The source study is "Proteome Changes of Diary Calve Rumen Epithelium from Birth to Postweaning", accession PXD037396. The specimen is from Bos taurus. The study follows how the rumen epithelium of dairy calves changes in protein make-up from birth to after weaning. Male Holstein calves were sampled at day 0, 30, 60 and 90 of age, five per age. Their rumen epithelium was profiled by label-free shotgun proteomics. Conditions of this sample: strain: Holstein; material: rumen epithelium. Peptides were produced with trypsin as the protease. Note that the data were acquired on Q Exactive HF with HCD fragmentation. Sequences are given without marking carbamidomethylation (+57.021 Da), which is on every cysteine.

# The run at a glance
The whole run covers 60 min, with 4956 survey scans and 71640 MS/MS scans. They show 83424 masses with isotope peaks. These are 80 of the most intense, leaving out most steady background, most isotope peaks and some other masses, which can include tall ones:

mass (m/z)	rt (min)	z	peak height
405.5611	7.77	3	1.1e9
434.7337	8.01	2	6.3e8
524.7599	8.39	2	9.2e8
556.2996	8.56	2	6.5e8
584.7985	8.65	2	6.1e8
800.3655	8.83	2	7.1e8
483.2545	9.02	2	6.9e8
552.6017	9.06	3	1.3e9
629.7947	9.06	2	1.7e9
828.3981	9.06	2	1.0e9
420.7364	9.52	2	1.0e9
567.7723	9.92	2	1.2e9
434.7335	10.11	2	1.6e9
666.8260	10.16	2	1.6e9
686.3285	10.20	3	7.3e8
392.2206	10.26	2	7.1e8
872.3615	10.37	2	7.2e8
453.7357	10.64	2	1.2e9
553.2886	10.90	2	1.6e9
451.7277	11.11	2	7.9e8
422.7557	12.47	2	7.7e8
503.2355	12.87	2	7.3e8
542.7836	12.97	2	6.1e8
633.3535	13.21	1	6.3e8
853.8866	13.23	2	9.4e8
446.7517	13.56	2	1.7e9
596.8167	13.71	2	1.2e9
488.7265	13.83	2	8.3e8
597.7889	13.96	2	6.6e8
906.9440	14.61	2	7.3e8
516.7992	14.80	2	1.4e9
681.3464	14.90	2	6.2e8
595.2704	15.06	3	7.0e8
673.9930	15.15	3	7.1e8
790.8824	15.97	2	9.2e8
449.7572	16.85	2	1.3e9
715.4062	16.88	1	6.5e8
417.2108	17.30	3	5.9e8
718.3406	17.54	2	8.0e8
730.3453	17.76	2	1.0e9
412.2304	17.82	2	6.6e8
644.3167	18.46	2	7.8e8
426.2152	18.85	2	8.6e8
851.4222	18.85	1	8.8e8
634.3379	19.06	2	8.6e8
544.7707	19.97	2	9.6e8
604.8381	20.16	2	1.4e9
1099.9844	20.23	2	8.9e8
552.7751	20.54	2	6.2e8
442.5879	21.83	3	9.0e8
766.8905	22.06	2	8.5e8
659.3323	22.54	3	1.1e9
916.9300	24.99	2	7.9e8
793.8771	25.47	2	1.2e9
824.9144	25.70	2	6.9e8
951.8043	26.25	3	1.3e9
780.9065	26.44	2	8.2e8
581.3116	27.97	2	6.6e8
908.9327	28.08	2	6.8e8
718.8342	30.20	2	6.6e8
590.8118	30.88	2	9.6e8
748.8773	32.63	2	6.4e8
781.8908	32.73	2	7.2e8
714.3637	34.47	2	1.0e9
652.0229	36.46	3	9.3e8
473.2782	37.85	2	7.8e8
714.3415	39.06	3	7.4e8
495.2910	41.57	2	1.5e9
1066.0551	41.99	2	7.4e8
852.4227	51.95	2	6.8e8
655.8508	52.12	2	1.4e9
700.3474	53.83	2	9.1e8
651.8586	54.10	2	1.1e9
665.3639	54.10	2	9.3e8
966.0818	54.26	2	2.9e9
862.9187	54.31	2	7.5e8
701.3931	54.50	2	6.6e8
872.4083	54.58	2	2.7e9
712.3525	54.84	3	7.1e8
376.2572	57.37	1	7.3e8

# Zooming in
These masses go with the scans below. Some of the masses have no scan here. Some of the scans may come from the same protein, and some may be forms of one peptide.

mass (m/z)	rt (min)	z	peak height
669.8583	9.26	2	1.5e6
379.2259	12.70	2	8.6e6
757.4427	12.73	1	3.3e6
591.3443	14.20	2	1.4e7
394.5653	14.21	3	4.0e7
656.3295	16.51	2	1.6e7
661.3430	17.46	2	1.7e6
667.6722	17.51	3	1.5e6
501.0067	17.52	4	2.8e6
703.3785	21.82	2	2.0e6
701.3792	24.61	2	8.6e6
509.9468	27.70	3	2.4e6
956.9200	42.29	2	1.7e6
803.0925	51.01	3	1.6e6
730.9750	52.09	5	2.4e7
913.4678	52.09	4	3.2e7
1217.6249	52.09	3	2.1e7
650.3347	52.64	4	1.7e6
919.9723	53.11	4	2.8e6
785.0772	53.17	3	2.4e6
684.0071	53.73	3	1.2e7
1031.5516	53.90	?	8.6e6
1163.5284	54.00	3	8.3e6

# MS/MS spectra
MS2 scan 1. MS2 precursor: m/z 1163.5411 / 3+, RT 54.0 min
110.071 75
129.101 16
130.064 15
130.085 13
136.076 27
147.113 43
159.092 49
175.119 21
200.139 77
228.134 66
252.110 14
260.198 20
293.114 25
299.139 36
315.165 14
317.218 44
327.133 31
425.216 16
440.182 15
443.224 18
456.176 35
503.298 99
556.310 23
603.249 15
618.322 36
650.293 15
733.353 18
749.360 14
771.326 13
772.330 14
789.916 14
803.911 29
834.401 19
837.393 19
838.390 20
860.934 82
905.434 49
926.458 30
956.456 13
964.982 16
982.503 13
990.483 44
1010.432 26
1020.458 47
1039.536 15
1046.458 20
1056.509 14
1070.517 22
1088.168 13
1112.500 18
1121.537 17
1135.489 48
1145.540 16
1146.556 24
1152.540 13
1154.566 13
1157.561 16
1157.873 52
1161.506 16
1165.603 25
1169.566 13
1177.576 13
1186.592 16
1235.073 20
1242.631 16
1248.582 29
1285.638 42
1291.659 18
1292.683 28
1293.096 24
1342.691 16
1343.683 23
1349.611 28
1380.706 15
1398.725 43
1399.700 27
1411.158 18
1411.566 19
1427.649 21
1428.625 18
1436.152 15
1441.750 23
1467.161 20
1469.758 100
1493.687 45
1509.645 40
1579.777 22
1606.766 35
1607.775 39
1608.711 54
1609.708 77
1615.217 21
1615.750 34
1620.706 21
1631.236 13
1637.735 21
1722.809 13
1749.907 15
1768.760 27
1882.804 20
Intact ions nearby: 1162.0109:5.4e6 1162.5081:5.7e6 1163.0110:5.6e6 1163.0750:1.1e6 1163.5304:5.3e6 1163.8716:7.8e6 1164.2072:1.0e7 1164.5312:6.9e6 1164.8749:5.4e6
Call: NLSQILSDREEIAHNMQCTLDDATDDWGIK (very high, 99%)
Protein: STOM protein (STOM, A8E4P3)
Matched peaks: imm. H (110.071), y_1-H2O (129.101), y_1-NH3 (130.085), y_1 (147.113), imm. W (159.092), a_2 (200.139), b_2 (228.134), HN internal (252.110), y_2 (260.198), b_3 (315.165), y_3 (317.218), b_4-H2O (425.216), b_4 (443.224), y_4 (503.298), b_5 (556.310), y_5 (618.322), y_6 (733.353), b_14(2+) (803.911), y_7 (834.401), b_15(2+) (860.934), y_8 (905.434), b_16(2+) (926.458), b_17(2+) (990.483), y_17(2+) (1010.432), y_9 (1020.458), b_18(2+) (1070.517), b_19-NH3(2+) (1112.500), y_10 (1135.489), p-NH3(3+) (1157.873), b_20(2+) (1177.576), b_21(2+) (1235.073), y_11 (1248.582), b_11 (1285.638), y_12 (1349.611), b_12-H2O (1380.706), b_12 (1398.725), b_25-NH3(2+) (1427.649), b_25(2+) (1436.152), y_25(2+) (1467.161), b_13 (1469.758), y_13 (1509.645), b_28(2+) (1615.217), y_14-NH3 (1620.706), y_28(2+) (1631.236), y_14 (1637.735), y_15 (1768.760), y_16 (1882.804)

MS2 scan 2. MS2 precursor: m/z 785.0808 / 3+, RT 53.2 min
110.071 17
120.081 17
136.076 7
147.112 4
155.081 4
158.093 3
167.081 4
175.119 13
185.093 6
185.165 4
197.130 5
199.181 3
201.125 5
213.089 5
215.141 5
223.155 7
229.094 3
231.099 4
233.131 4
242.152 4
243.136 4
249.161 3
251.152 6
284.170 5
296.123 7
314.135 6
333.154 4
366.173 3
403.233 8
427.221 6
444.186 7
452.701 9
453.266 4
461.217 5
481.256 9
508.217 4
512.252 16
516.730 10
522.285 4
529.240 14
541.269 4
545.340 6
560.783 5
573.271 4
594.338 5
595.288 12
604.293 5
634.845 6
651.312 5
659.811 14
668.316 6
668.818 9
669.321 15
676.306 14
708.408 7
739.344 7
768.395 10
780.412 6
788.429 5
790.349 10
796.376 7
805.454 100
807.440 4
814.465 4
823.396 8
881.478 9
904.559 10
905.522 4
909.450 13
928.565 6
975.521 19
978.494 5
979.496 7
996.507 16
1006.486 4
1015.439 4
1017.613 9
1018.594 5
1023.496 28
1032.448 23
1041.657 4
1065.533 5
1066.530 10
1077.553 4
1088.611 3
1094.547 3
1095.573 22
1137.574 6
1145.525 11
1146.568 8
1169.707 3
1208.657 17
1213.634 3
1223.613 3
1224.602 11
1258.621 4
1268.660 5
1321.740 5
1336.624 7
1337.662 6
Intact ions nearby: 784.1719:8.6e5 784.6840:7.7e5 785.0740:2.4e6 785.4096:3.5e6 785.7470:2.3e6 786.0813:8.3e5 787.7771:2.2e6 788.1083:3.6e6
Call: PGFASHAAGINPSELVPYGLSLR (very high, 99%)
Protein: Integrin beta (ITGB4, E1B864)
Matched peaks: imm. H (110.071), imm. F (120.081), imm. Y (136.076), b_2 (155.081), y_1-NH3 (158.093), y_1 (175.119), AGI internal (242.152), PSE-H2O internal (296.123), PSE internal (314.135), y_7(2+) (403.233), PSEL internal (427.221), b_11(2+) (512.252), y_5 (545.340), b_12(2+) (560.783), b_13-H2O(2+) (595.288), b_13(2+) (604.293), b_14-H2O(2+) (659.811), b_7 (668.316), b_14(2+) (668.818), y_6 (708.408), b_8 (739.344), y_7-NH3 (788.429), b_9 (796.376), y_7 (805.454), b_10 (909.450), b_11-NH3 (1006.486), y_9 (1017.613), b_11 (1023.496), b_14 (1336.624)

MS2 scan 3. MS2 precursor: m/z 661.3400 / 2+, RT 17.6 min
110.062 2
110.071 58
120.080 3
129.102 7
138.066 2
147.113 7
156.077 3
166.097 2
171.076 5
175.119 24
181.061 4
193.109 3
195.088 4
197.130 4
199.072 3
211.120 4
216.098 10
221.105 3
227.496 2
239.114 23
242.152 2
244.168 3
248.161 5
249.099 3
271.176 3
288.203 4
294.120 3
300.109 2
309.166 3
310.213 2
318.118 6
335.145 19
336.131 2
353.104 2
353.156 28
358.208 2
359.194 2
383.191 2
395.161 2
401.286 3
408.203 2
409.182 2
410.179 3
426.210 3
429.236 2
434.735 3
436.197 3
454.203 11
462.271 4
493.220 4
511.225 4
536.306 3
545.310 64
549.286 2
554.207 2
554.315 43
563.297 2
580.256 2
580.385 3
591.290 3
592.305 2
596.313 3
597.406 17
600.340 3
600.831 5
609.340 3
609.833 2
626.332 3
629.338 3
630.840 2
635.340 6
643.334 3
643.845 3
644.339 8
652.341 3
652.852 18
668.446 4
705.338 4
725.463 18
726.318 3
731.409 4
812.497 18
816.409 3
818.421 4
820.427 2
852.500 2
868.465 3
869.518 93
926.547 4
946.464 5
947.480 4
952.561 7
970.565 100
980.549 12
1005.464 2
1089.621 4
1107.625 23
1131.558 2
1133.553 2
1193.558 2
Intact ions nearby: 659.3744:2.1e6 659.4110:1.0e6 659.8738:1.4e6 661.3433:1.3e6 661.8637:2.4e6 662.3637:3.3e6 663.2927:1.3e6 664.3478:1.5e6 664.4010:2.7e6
Call: [Gln->pyro-Glu]-QITGAHNLQQTK (high, 90%)
Protein: Integrin beta (ITGB4, E1B864)
Matched peaks: imm. H (110.071), y_1-H2O (129.102), y_1 (147.113), a_2 (197.130), y_2 (248.161), y_3-H2O (358.208), y_3-NH3 (359.194), b_4 (383.191), y_7(2+) (434.735), y_10(2+) (549.286), a_6 (563.297), b_6 (591.290), y_5-NH3 (600.340), p-H2O(2+) (652.341), b_7 (705.338), y_6 (731.409), b_8 (818.421), y_7 (868.465), b_9 (946.464)

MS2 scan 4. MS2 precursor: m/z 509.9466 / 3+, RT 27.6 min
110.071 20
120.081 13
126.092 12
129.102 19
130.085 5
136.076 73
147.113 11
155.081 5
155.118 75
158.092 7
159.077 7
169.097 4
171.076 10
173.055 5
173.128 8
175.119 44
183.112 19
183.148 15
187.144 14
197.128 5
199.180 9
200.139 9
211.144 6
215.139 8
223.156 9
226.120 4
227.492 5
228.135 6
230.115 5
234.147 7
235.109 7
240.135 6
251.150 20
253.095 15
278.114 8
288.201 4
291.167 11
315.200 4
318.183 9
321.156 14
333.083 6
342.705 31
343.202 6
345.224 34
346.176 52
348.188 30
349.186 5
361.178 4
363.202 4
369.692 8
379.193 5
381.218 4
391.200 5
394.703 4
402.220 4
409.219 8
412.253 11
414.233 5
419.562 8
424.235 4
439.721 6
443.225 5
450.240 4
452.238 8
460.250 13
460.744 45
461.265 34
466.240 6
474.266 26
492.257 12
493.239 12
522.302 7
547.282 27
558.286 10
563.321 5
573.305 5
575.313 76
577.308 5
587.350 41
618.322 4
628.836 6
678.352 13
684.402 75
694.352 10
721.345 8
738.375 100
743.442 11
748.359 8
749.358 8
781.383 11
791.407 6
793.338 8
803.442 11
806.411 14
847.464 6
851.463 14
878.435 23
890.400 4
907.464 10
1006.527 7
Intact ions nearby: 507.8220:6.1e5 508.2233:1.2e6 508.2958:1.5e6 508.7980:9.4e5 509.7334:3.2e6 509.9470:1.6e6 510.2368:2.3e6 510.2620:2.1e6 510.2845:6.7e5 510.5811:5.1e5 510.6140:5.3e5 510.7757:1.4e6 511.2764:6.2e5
Call: GTIHLKPSFSN[Deamidated]GLR (very high, 99%)
Protein: Integrin beta (ITGB4, E1B864)
Matched peaks: imm. H (110.071), imm. F (120.081), y_1-NH3 (158.092), b_2 (159.077), y_1 (175.119), y_2 (288.201), y_3 (345.224), b_4 (409.219), y_11(3+) (419.562), y_8(2+) (439.721), y_4-NH3 (443.225), y_4 (460.250), b_5 (522.302), y_5 (547.282), y_11(2+) (628.836), y_6 (694.352), y_7 (781.383), y_8 (878.435), y_9 (1006.527)

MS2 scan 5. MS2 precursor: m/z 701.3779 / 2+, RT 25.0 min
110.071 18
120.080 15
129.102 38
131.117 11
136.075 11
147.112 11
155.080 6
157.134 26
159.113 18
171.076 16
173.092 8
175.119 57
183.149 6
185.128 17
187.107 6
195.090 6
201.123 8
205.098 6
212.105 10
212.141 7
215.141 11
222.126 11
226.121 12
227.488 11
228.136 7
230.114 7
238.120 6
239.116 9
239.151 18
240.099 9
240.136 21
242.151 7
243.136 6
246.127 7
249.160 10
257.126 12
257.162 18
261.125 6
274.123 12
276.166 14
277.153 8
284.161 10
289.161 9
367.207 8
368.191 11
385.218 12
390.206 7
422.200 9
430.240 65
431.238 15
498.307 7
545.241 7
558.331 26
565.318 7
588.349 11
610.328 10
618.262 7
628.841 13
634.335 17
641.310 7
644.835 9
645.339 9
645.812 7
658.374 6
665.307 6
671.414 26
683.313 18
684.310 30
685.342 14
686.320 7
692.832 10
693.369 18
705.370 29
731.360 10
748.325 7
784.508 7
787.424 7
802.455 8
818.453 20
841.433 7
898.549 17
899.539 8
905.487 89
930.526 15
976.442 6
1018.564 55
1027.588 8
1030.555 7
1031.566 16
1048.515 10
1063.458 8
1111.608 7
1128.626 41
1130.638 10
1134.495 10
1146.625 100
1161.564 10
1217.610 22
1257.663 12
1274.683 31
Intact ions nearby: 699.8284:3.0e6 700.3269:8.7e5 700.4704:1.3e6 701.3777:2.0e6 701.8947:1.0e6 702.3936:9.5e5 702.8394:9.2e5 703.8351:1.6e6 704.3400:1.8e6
Call: LCTENLLKPGTR (very high, 99%)
Protein: Integrin beta (ITGB4, E1B864)
Matched peaks: y_1 (175.119), a_2 (246.127), b_2 (274.123), y_2 (276.166), y_4 (430.240), y_5 (558.331), b_5 (618.262), y_11(2+) (644.835), y_11(2+) iso1 (645.339), y_6 (671.414), y_7 (784.508), y_8 (898.549), y_9 (1027.588), y_10-NH3 (1111.608), y_10 (1128.626)

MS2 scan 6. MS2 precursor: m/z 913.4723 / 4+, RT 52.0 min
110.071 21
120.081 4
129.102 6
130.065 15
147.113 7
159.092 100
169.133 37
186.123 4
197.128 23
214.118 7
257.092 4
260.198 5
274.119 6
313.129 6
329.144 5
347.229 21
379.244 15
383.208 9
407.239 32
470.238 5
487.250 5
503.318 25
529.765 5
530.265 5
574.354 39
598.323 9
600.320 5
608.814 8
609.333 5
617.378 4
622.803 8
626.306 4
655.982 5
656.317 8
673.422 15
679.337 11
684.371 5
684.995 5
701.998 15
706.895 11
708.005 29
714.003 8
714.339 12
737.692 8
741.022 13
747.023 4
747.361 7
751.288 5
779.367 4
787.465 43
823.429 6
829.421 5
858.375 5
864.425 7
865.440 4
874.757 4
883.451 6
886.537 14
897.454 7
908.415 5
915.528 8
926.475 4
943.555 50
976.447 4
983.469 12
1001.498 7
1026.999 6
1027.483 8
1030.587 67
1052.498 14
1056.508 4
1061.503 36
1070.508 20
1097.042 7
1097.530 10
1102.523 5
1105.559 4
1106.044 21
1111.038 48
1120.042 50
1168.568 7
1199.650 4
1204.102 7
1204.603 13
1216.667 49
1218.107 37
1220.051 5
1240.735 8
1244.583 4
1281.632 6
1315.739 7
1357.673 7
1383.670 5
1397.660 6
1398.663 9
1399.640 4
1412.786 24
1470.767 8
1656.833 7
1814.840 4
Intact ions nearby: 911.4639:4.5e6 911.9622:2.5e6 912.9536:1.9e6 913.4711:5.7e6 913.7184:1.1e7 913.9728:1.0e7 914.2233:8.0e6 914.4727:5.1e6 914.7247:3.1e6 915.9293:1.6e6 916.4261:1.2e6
Call: LGVHPLSCHGWILGEHGDSSVPVWSGVNVAGVSLK (very high, 99%)
Protein: L-lactate dehydrogenase A chain (LDHA, P19858)
Matched peaks: imm. H (110.071), y_1-H2O (129.102), y_1 (147.113), imm. W (159.092), VP-CO internal (169.133), VN-CO internal (186.123), VP internal (197.128), VN internal (214.118), y_2 (260.198), WS internal (274.119), y_3 (347.229), a_4 (379.244), PVW internal (383.208), b_4 (407.239), PVWS internal (470.238), y_5 (503.318), b_10(2+) (529.765), b_10(2+) iso1 (530.265), y_6 (574.354), y_12-NH3(2+) (600.320), b_6 (617.378), b_11(2+) (622.803), b_18(3+) (655.982), b_18(3+) iso1 (656.317), y_7 (673.422), b_12(2+) (679.337), b_19(3+) (684.995), y_14(2+) (706.895), b_20(3+) (714.003), b_20(3+) iso1 (714.339), b_21(3+) (747.023), b_21(3+) iso1 (747.361), b_22(3+) (779.367), y_8 (787.465), b_8 (864.425), y_9 (886.537), b_16(2+) (897.454), y_10 (943.555), b_18(2+) (983.469), b_9 (1001.498), b_19(2+) (1026.999), y_11 (1030.587), b_20-H2O(2+) (1061.503), b_20(2+) (1070.508), b_21-H2O(2+) (1111.038), b_21(2+) (1120.042), b_22(2+) (1168.568), y_12-NH3 (1199.650), y_12 (1216.667), b_23(2+) (1218.107), b_11 (1244.583), y_13 (1315.739), b_12 (1357.673), y_14 (1412.786), b_13 (1470.767), b_15 (1656.833)

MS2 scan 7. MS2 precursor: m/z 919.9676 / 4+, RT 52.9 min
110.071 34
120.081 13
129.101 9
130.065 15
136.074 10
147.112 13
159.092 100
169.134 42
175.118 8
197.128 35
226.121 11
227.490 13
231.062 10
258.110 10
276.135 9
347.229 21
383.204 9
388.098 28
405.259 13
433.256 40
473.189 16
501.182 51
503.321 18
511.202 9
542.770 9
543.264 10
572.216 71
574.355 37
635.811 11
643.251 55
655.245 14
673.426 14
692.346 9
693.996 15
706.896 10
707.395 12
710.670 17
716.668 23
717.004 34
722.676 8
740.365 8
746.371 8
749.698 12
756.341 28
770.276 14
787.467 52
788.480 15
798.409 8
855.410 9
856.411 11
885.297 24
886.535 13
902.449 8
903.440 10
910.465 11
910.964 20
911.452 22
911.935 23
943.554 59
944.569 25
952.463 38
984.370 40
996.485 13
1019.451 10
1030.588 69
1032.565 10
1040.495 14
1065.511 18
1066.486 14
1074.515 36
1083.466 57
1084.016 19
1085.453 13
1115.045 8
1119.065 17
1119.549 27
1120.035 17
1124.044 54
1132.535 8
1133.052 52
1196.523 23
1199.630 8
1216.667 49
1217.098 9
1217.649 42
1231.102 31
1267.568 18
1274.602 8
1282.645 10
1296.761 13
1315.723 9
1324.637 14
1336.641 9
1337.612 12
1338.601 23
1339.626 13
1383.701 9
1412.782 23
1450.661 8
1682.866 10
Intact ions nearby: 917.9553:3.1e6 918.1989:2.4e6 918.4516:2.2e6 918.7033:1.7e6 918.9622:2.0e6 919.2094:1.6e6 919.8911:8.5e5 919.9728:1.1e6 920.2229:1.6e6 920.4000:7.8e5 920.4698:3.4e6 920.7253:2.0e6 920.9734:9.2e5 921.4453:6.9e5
Relative to scan 6, the neutral mass is about 25.98 Da heavier. Recurring here: scan 6's y_8, y_9, y_10, y_11, y_12, y_13, y_14 and y_14(2+). Moved by the same mass, divided by the ion's charge: that scan's b_16(2+) to 910.465, b_20(3+) to 722.676, b_21(2+) to 1133.052, b_23(2+) to 1231.102.
Call: [Delta:H(2)C(2)]-LGVHPLSCHGWILGEHGDSSVPVWSGVNVAGVSLK (moderate, 65%)
Protein: L-lactate dehydrogenase A chain (LDHA, P19858), if the peptide is right
Matched peaks: imm. H (110.071), y_1-H2O (129.101), y_1 (147.112), imm. W (159.092), a_2 (169.134), b_2 (197.128), y_3 (347.229), a_4 (405.259), b_4 (433.256), y_5 (503.321), b_10(2+) (542.770), y_6 (574.355), b_11(2+) (635.811), y_7 (673.426), b_12(2+) (692.346), y_14(2+) (706.896), y_14(2+) iso1 (707.395), b_20(3+) (722.676), y_8 (787.467), y_9 (886.535), b_16(2+) (910.465), b_16(2+) iso1 (910.964), y_10 (943.554), b_18(2+) (996.485), y_11 (1030.588), b_20-H2O(2+) (1074.515), b_21-H2O(2+) (1124.044), b_21(2+) (1133.052), y_12-NH3 (1199.630), y_12 (1216.667), b_23(2+) (1231.102), y_13 (1315.723), b_12 (1383.701), y_14 (1412.782), b_15 (1682.866)

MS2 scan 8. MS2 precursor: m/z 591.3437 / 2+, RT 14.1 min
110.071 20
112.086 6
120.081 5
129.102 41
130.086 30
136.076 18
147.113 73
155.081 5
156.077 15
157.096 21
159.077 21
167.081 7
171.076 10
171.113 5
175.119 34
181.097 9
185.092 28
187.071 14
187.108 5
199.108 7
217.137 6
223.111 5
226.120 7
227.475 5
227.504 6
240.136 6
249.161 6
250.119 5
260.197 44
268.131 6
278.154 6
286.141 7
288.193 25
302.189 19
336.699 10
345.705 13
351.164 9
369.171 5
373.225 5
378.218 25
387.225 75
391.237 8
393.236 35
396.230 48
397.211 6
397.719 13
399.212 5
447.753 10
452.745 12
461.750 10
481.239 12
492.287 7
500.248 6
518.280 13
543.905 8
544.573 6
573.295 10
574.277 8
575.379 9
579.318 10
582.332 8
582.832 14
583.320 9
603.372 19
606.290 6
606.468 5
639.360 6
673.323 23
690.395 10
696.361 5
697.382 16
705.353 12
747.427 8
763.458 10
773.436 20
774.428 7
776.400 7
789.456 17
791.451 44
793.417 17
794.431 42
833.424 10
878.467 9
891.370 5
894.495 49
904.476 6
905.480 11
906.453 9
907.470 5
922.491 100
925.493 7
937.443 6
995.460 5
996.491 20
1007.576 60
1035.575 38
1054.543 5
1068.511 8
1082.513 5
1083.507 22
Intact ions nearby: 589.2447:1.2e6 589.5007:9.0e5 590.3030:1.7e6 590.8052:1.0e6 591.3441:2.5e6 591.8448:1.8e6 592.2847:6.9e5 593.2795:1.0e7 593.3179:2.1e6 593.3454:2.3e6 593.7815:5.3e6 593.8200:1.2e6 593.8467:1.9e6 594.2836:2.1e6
Call: RVHPISTMIK (very high, 99%)
Protein: L-lactate dehydrogenase A chain (LDHA, P19858)
Matched peaks: imm. H (110.071), imm. R-NH3 (112.086), y_1-H2O (129.102), y_1-NH3 (130.086), y_1 (147.113), y_2 (260.197), b_5(2+) (302.189), b_6-H2O(2+) (336.699), b_6(2+) (345.705), y_3-H2O (373.225), b_7-H2O(2+) (387.225), y_3 (391.237), b_3 (393.236), b_7(2+) (396.230), b_8-H2O(2+) (452.745), b_8(2+) (461.750), y_4 (492.287), a_5 (575.379), y_5 (579.318), p-NH3(2+) (582.832), b_5 (603.372), a_7 (763.458), b_7-H2O (773.436), b_7-NH3 (774.428), y_7 (789.456), b_7 (791.451), a_8 (894.495), b_8-H2O (904.476), b_8 (922.491), y_9-H2O (1007.576), b_9 (1035.575)

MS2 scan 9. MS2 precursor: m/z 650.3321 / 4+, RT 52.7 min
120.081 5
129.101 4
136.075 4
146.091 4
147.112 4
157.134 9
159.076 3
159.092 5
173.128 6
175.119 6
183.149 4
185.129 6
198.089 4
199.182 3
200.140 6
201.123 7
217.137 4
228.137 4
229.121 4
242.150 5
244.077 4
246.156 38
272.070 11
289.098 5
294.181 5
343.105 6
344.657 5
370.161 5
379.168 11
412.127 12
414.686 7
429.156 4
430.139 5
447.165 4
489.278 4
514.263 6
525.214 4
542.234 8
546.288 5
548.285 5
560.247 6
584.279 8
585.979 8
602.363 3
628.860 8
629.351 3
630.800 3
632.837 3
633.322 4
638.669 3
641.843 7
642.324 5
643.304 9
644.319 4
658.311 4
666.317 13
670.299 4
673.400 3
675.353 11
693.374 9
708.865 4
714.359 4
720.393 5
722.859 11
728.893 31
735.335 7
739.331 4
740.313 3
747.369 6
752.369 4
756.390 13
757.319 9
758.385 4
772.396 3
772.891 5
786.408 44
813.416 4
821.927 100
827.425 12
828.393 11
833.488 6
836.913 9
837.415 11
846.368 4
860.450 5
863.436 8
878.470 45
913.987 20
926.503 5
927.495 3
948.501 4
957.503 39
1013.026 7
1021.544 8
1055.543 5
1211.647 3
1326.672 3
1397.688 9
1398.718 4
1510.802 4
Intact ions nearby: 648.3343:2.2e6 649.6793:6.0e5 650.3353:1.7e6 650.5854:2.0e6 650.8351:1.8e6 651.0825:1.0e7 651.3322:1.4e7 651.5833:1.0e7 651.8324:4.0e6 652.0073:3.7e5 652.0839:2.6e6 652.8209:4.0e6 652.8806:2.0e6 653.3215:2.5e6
Call: no reliable match

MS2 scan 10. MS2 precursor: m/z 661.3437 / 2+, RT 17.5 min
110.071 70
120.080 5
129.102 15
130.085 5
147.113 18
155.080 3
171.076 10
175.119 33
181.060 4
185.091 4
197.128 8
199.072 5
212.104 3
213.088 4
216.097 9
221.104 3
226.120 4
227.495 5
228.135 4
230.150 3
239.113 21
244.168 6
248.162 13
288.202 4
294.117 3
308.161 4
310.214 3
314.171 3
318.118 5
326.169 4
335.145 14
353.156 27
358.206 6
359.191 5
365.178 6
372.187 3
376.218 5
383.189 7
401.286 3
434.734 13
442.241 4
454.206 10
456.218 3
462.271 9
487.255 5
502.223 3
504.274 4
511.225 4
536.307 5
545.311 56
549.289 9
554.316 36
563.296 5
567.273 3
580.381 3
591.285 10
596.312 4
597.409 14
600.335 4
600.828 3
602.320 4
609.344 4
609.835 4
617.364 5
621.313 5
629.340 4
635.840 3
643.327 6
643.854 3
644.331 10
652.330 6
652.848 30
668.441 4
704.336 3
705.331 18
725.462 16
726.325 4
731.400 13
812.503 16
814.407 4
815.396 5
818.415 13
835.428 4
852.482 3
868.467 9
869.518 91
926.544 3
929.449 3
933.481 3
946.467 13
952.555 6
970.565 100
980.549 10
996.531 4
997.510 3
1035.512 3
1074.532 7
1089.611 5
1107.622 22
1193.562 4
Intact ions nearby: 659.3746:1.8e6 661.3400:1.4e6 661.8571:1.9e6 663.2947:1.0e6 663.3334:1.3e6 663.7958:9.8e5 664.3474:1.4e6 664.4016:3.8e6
Same precursor as scan 3 and at about the same time. Recurring here: that scan's b_8, b_9, y_1, y_2, y_6, y_7, y_7(2+) and y_10(2+).
Call: [Gln->pyro-Glu]-QITGAHNLQQTK (very high, 99%)
Protein: Integrin beta (ITGB4, E1B864)
Matched peaks: imm. H (110.071), y_1-H2O (129.102), y_1-NH3 (130.085), y_1 (147.113), a_2 (197.128), y_2-H2O (230.150), y_2 (248.162), b_3-H2O (308.161), b_3 (326.169), y_3-H2O (358.206), y_3-NH3 (359.191), b_4-H2O (365.178), y_3 (376.218), b_4 (383.189), y_7(2+) (434.734), y_4-NH3 (487.255), y_4 (504.274), y_10(2+) (549.289), a_6 (563.296), b_6 (591.285), y_5-NH3 (600.335), y_5 (617.364), p-H2O(2+) (652.330), b_7 (705.331), y_6 (731.400), b_8 (818.415), y_7 (868.467), b_9-NH3 (929.449), b_9 (946.467), y_9 (996.531), b_10 (1074.532)

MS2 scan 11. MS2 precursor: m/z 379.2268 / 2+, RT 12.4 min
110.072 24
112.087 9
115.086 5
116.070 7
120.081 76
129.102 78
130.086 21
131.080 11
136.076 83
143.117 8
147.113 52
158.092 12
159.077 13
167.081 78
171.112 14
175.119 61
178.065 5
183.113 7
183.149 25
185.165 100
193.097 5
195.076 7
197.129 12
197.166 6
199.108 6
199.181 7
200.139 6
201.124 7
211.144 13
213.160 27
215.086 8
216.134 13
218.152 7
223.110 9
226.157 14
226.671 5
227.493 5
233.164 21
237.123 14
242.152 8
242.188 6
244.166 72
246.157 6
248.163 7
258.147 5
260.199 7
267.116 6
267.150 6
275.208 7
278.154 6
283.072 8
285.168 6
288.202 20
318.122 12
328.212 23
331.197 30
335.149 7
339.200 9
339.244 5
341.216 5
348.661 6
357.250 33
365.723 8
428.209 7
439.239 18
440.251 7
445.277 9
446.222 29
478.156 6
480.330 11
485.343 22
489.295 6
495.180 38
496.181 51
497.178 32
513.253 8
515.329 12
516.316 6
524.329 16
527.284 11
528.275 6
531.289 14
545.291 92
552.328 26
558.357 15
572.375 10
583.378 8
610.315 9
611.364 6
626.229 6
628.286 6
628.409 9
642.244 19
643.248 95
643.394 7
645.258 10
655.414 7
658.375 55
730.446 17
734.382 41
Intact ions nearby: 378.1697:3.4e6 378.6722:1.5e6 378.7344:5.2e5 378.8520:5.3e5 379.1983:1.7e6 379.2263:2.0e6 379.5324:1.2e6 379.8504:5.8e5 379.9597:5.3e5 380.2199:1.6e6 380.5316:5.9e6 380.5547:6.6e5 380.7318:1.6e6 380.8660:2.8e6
Call: VLVDSPK (very high, 99%)
Protein: Integrin beta (ITGB4, E1B864)
Matched peaks: y_1-H2O (129.102), y_1-NH3 (130.086), y_1 (147.113), a_2 (185.165), b_2 (213.160), y_2-H2O (226.157), y_2 (244.166), y_3 (331.197), y_4-H2O (428.209), y_4 (446.222), y_5-H2O (527.284), y_5 (545.291), y_6 (658.375)

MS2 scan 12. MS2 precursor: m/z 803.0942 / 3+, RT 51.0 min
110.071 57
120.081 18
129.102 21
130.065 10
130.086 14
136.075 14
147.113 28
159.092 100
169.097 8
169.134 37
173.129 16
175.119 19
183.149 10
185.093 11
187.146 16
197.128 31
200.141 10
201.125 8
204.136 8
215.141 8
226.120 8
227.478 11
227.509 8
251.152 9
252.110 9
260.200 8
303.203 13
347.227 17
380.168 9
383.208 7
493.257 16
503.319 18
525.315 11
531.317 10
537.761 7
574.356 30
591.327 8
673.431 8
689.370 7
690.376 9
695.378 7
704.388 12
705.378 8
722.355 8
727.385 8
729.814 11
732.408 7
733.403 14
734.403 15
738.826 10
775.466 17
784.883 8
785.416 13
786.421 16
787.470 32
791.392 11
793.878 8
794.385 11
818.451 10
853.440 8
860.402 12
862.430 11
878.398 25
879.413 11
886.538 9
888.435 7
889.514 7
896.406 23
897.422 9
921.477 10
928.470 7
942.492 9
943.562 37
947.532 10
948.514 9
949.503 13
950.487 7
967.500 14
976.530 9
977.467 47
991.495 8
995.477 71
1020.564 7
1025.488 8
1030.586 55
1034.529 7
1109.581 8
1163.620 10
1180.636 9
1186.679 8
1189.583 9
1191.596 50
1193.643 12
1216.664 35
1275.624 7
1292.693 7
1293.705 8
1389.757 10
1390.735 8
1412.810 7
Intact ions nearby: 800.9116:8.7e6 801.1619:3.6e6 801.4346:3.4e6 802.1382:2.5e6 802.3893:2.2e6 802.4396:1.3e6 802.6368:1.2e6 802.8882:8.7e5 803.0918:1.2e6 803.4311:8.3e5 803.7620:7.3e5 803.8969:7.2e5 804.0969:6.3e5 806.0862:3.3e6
Relative to scan 6, the neutral mass is about 1243.60 Da lighter. Recurring here: scan 6's y_6, y_7, y_8, y_9, y_10, y_11, y_12 and y_14.
Call: ILGEHGDSSVPVWSGVNVAGVSLK (very high, 99%)
Protein: L-lactate dehydrogenase A chain (LDHA, P19858)
Matched peaks: imm. H (110.071), y_1-H2O (129.102), y_1-NH3 (130.086), y_1 (147.113), imm. W (159.092), VP-CO internal (169.134), SL-CO internal (173.129), VP internal (197.128), SL internal (201.125), y_4-NH3(2+) (215.141), y_2 (260.200), y_3 (347.227), PVW internal (383.208), y_5 (503.319), b_11-H2O(2+) (537.761), y_6 (574.356), y_7 (673.431), b_7 (722.355), y_8 (787.470), b_9-H2O (878.398), y_9 (886.538), b_9 (896.406), y_10 (943.562), b_10-H2O (977.467), b_10 (995.477), y_11 (1030.586), b_12 (1191.596), y_12 (1216.664), y_14 (1412.810)

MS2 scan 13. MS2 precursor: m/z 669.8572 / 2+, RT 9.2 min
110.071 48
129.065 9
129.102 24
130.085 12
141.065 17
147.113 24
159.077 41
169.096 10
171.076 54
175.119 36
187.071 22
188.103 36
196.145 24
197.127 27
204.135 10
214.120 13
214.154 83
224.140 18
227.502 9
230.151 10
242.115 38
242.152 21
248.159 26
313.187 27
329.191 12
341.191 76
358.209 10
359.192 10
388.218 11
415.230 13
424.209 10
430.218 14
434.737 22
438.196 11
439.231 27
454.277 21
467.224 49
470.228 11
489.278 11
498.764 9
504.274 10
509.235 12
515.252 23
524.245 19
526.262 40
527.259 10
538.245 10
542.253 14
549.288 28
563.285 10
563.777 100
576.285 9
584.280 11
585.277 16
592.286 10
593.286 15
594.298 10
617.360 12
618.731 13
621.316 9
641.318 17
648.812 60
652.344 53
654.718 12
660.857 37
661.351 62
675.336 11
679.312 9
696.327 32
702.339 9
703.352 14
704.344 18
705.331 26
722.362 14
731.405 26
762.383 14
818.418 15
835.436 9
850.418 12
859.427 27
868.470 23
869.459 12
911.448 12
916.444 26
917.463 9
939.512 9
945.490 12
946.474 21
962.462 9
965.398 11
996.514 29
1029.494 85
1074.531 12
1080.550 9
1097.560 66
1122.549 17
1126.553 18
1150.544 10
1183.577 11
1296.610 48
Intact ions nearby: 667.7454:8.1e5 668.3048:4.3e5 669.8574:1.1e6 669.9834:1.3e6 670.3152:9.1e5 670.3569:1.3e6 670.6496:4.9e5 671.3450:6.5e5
Against scan 10, the neutral mass is about 17.03 Da heavier. Recurring here: that scan's y_2, y_4, y_5, y_6, y_7, y_7(2+), y_9 and y_10(2+). Moved by the same mass: scan 10's b_7 to 722.362, b_8 to 835.436.
Call: QITGAHNLQQTK (very high, 99%)
Protein: Integrin beta (ITGB4, E1B864)
Matched peaks: imm. H (110.071), y_1-H2O (129.102), y_1-NH3 (130.085), y_1 (147.113), a_2 (214.154), b_2-H2O (224.140), y_2-H2O (230.151), b_2 (242.152), y_2 (248.159), y_3-H2O (358.209), y_3-NH3 (359.192), y_7(2+) (434.737), y_9(2+) (498.764), y_4 (504.274), y_10(2+) (549.288), y_5 (617.360), p-H2O(2+) (660.857), p-NH3(2+) (661.351), b_7-H2O (704.344), b_7-NH3 (705.331), b_7 (722.362), y_6 (731.405), b_8-NH3 (818.418), b_8 (835.436), y_7 (868.470), y_8 (939.512), b_9-H2O (945.490), b_9-NH3 (946.474), y_9 (996.514), b_10-NH3 (1074.531), y_10-NH3 (1080.550), y_10 (1097.560)

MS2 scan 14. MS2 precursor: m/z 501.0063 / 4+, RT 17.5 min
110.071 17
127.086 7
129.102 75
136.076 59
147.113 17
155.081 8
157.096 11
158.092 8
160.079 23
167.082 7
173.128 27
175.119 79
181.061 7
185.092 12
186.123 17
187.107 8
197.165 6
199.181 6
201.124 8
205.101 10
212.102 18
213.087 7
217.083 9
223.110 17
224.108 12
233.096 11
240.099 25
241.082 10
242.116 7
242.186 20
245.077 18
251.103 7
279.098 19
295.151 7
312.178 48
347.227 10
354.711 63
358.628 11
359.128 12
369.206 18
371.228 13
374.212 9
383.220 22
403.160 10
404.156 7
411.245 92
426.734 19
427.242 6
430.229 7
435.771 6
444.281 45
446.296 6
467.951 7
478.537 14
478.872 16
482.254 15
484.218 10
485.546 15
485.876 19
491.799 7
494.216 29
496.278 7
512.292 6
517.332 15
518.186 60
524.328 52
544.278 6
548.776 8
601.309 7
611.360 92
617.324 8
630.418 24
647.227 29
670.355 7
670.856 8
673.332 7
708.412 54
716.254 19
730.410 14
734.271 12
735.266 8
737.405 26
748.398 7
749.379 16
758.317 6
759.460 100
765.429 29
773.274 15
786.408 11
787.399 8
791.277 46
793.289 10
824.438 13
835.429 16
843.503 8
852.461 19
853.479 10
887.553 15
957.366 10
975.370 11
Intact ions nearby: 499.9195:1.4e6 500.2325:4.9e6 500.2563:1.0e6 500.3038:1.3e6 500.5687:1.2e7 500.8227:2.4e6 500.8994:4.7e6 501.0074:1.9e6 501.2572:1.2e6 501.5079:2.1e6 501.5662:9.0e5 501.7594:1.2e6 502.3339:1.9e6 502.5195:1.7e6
Call: MTVSTAAHGAHLSPQLSHR (high, 90%)
Protein: Integrin beta (ITGB4, E1B864)
Matched peaks: imm. H (110.071), y_1-NH3 (158.092), y_1 (175.119), a_2 (205.101), b_2 (233.096), y_2-NH3 (295.151), y_2 (312.178), y_6(2+) (369.206), y_4 (512.292), y_12(2+) (670.355), y_12(2+) iso1 (670.856), y_6 (737.405), y_7 (824.438), y_16(2+) (835.429)
Probably mixed in: IKEIAVTVK, 2+, precursor 500.82. Ions: y_1 (147.113), b_2 (242.186), y_3 (347.227), b_3 (371.228), y_4 (446.296), y_5 (517.332), y_6 (630.418), y_7 (759.460), y_8 (887.553)

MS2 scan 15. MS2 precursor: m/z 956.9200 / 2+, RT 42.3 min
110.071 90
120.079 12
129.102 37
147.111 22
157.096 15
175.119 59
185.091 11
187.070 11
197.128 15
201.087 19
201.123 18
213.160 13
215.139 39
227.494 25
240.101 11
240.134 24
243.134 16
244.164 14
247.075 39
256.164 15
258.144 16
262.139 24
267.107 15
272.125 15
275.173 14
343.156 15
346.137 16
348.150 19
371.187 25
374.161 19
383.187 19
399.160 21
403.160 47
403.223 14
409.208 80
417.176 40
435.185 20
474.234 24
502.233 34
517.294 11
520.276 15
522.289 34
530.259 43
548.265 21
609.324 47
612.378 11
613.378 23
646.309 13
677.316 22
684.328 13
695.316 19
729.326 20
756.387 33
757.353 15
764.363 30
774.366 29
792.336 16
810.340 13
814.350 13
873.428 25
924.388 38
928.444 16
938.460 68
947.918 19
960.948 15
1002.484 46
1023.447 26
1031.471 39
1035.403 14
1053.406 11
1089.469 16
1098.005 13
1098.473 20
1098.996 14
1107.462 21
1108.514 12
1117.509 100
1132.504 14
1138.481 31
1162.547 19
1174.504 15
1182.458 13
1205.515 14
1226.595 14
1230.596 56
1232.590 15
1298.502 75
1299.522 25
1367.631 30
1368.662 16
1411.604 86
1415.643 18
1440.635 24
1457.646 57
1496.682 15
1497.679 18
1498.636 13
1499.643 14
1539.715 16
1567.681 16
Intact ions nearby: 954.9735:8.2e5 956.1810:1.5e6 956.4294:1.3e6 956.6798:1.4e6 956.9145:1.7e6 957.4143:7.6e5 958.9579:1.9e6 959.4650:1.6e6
Call: MDVGVICDVCSCELQK (very high, 99%)
Protein: Integrin beta (ITGB4, E1B864)
Matched peaks: y_1-H2O (129.102), y_1 (147.111), b_2 (247.075), VGV internal (256.164), y_2-NH3 (258.144), y_2 (275.173), b_3 (346.137), b_4 (403.160), a_5 (474.234), b_5 (502.233), y_4 (517.294), y_5 (677.316), y_6 (764.363), y_7 (924.388), p-H2O(2+) (947.918), y_8 (1023.447), y_9 (1138.481), y_10 (1298.502), y_11 (1411.604), y_13 (1567.681)
Probably mixed in: ELNSNHDGADETSEKEQQEAIEHIDEVQNEIDR, 4+, precursor 956.18. Ions: y_1 (175.119), b_2 (243.134), y_5 (646.309), y_6 (774.366), y_8 (1002.484), y_9 (1117.509), b_11 (1182.458), y_10 (1230.596), y_12 (1496.682)

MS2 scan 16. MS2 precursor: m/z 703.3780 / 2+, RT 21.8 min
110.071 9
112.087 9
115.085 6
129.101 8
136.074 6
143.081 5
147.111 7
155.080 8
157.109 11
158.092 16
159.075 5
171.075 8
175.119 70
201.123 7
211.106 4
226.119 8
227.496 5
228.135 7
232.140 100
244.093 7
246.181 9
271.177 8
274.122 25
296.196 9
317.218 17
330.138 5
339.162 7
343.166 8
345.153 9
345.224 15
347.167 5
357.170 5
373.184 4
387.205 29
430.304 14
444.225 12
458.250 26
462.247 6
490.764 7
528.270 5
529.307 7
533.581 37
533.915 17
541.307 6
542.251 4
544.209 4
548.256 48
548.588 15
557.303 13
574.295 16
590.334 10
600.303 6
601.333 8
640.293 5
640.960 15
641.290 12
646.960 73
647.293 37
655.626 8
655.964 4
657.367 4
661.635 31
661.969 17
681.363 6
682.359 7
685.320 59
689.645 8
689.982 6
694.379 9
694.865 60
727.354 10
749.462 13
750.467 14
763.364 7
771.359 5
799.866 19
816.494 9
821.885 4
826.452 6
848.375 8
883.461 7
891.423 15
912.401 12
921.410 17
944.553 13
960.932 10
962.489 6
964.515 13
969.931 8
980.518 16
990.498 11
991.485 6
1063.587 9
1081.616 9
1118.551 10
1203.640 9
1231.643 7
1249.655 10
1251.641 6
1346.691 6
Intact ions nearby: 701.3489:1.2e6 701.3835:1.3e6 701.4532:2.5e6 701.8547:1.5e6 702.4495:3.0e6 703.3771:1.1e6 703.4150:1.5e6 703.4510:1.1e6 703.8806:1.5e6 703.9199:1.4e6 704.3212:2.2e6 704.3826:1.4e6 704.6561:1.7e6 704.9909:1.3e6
Call: RGEVGTYQVQLR (very high, 99%)
Protein: Integrin beta (ITGB4, E1B864)
Matched peaks: imm. R-NH3 (112.087), imm. Y (136.074), y_1-H2O (157.109), y_1-NH3 (158.092), y_1 (175.119), y_2-NH3 (271.177), b_3 (343.166), b_7-H2O(2+) (373.184), b_6 (600.303), p-H2O(2+) (694.379), p-NH3(2+) (694.865), b_7 (763.364), b_8 (891.423), y_8 (964.515), b_9 (990.498), y_9 (1063.587), b_10 (1118.551), a_11 (1203.640), b_11 (1231.643), y_11 (1249.655)

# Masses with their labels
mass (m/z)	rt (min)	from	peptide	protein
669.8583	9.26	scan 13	QITGAHNLQQTK	ITGB4
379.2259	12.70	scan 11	VLVDSPK	ITGB4
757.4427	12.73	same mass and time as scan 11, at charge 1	VLVDSPK	ITGB4
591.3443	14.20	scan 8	RVHPISTMIK	LDHA
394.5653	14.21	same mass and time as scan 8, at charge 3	RVHPISTMIK	LDHA
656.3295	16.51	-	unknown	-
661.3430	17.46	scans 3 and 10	[Gln->pyro-Glu]-QITGAHNLQQTK	ITGB4
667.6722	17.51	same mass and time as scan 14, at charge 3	MTVSTAAHGAHLSPQLSHR	ITGB4
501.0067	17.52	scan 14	MTVSTAAHGAHLSPQLSHR	ITGB4
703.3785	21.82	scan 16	RGEVGTYQVQLR	ITGB4
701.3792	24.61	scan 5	LCTENLLKPGTR	ITGB4
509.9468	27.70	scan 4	GTIHLKPSFSN[Deamidated]GLR	ITGB4
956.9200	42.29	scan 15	MDVGVICDVCSCELQK	ITGB4
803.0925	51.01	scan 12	ILGEHGDSSVPVWSGVNVAGVSLK	LDHA
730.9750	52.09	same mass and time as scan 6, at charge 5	LGVHPLSCHGWILGEHGDSSVPVWSGVNVAGVSLK	LDHA
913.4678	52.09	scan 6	LGVHPLSCHGWILGEHGDSSVPVWSGVNVAGVSLK	LDHA
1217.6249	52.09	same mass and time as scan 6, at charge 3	LGVHPLSCHGWILGEHGDSSVPVWSGVNVAGVSLK	LDHA
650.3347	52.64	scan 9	unknown	-
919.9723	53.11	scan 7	[Delta:H(2)C(2)]-LGVHPLSCHGWILGEHGDSSVPVWSGVNVAGVSLK (uncertain)	LDHA, if the peptide is right
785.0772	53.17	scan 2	PGFASHAAGINPSELVPYGLSLR	ITGB4
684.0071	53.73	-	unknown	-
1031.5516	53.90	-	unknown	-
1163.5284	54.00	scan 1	NLSQILSDREEIAHNMQCTLDDATDDWGIK	STOM

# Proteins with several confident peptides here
- Scans 2, 3, 4, 5, 10, 11, 13, 14, 15 and 16: 8 peptides of Integrin beta (ITGB4, E1B864). These scans cover residues 402-413, 433-462, 802-824, 828-839, 858-869, 1274-1280 and 1455-1473 of its 1814 residues.
- Scans 6, 8 and 12: 3 peptides of L-lactate dehydrogenase A chain (LDHA, P19858). These scans cover residues 178-212 and 269-278 of its 332 residues. Scan 7 may belong here too.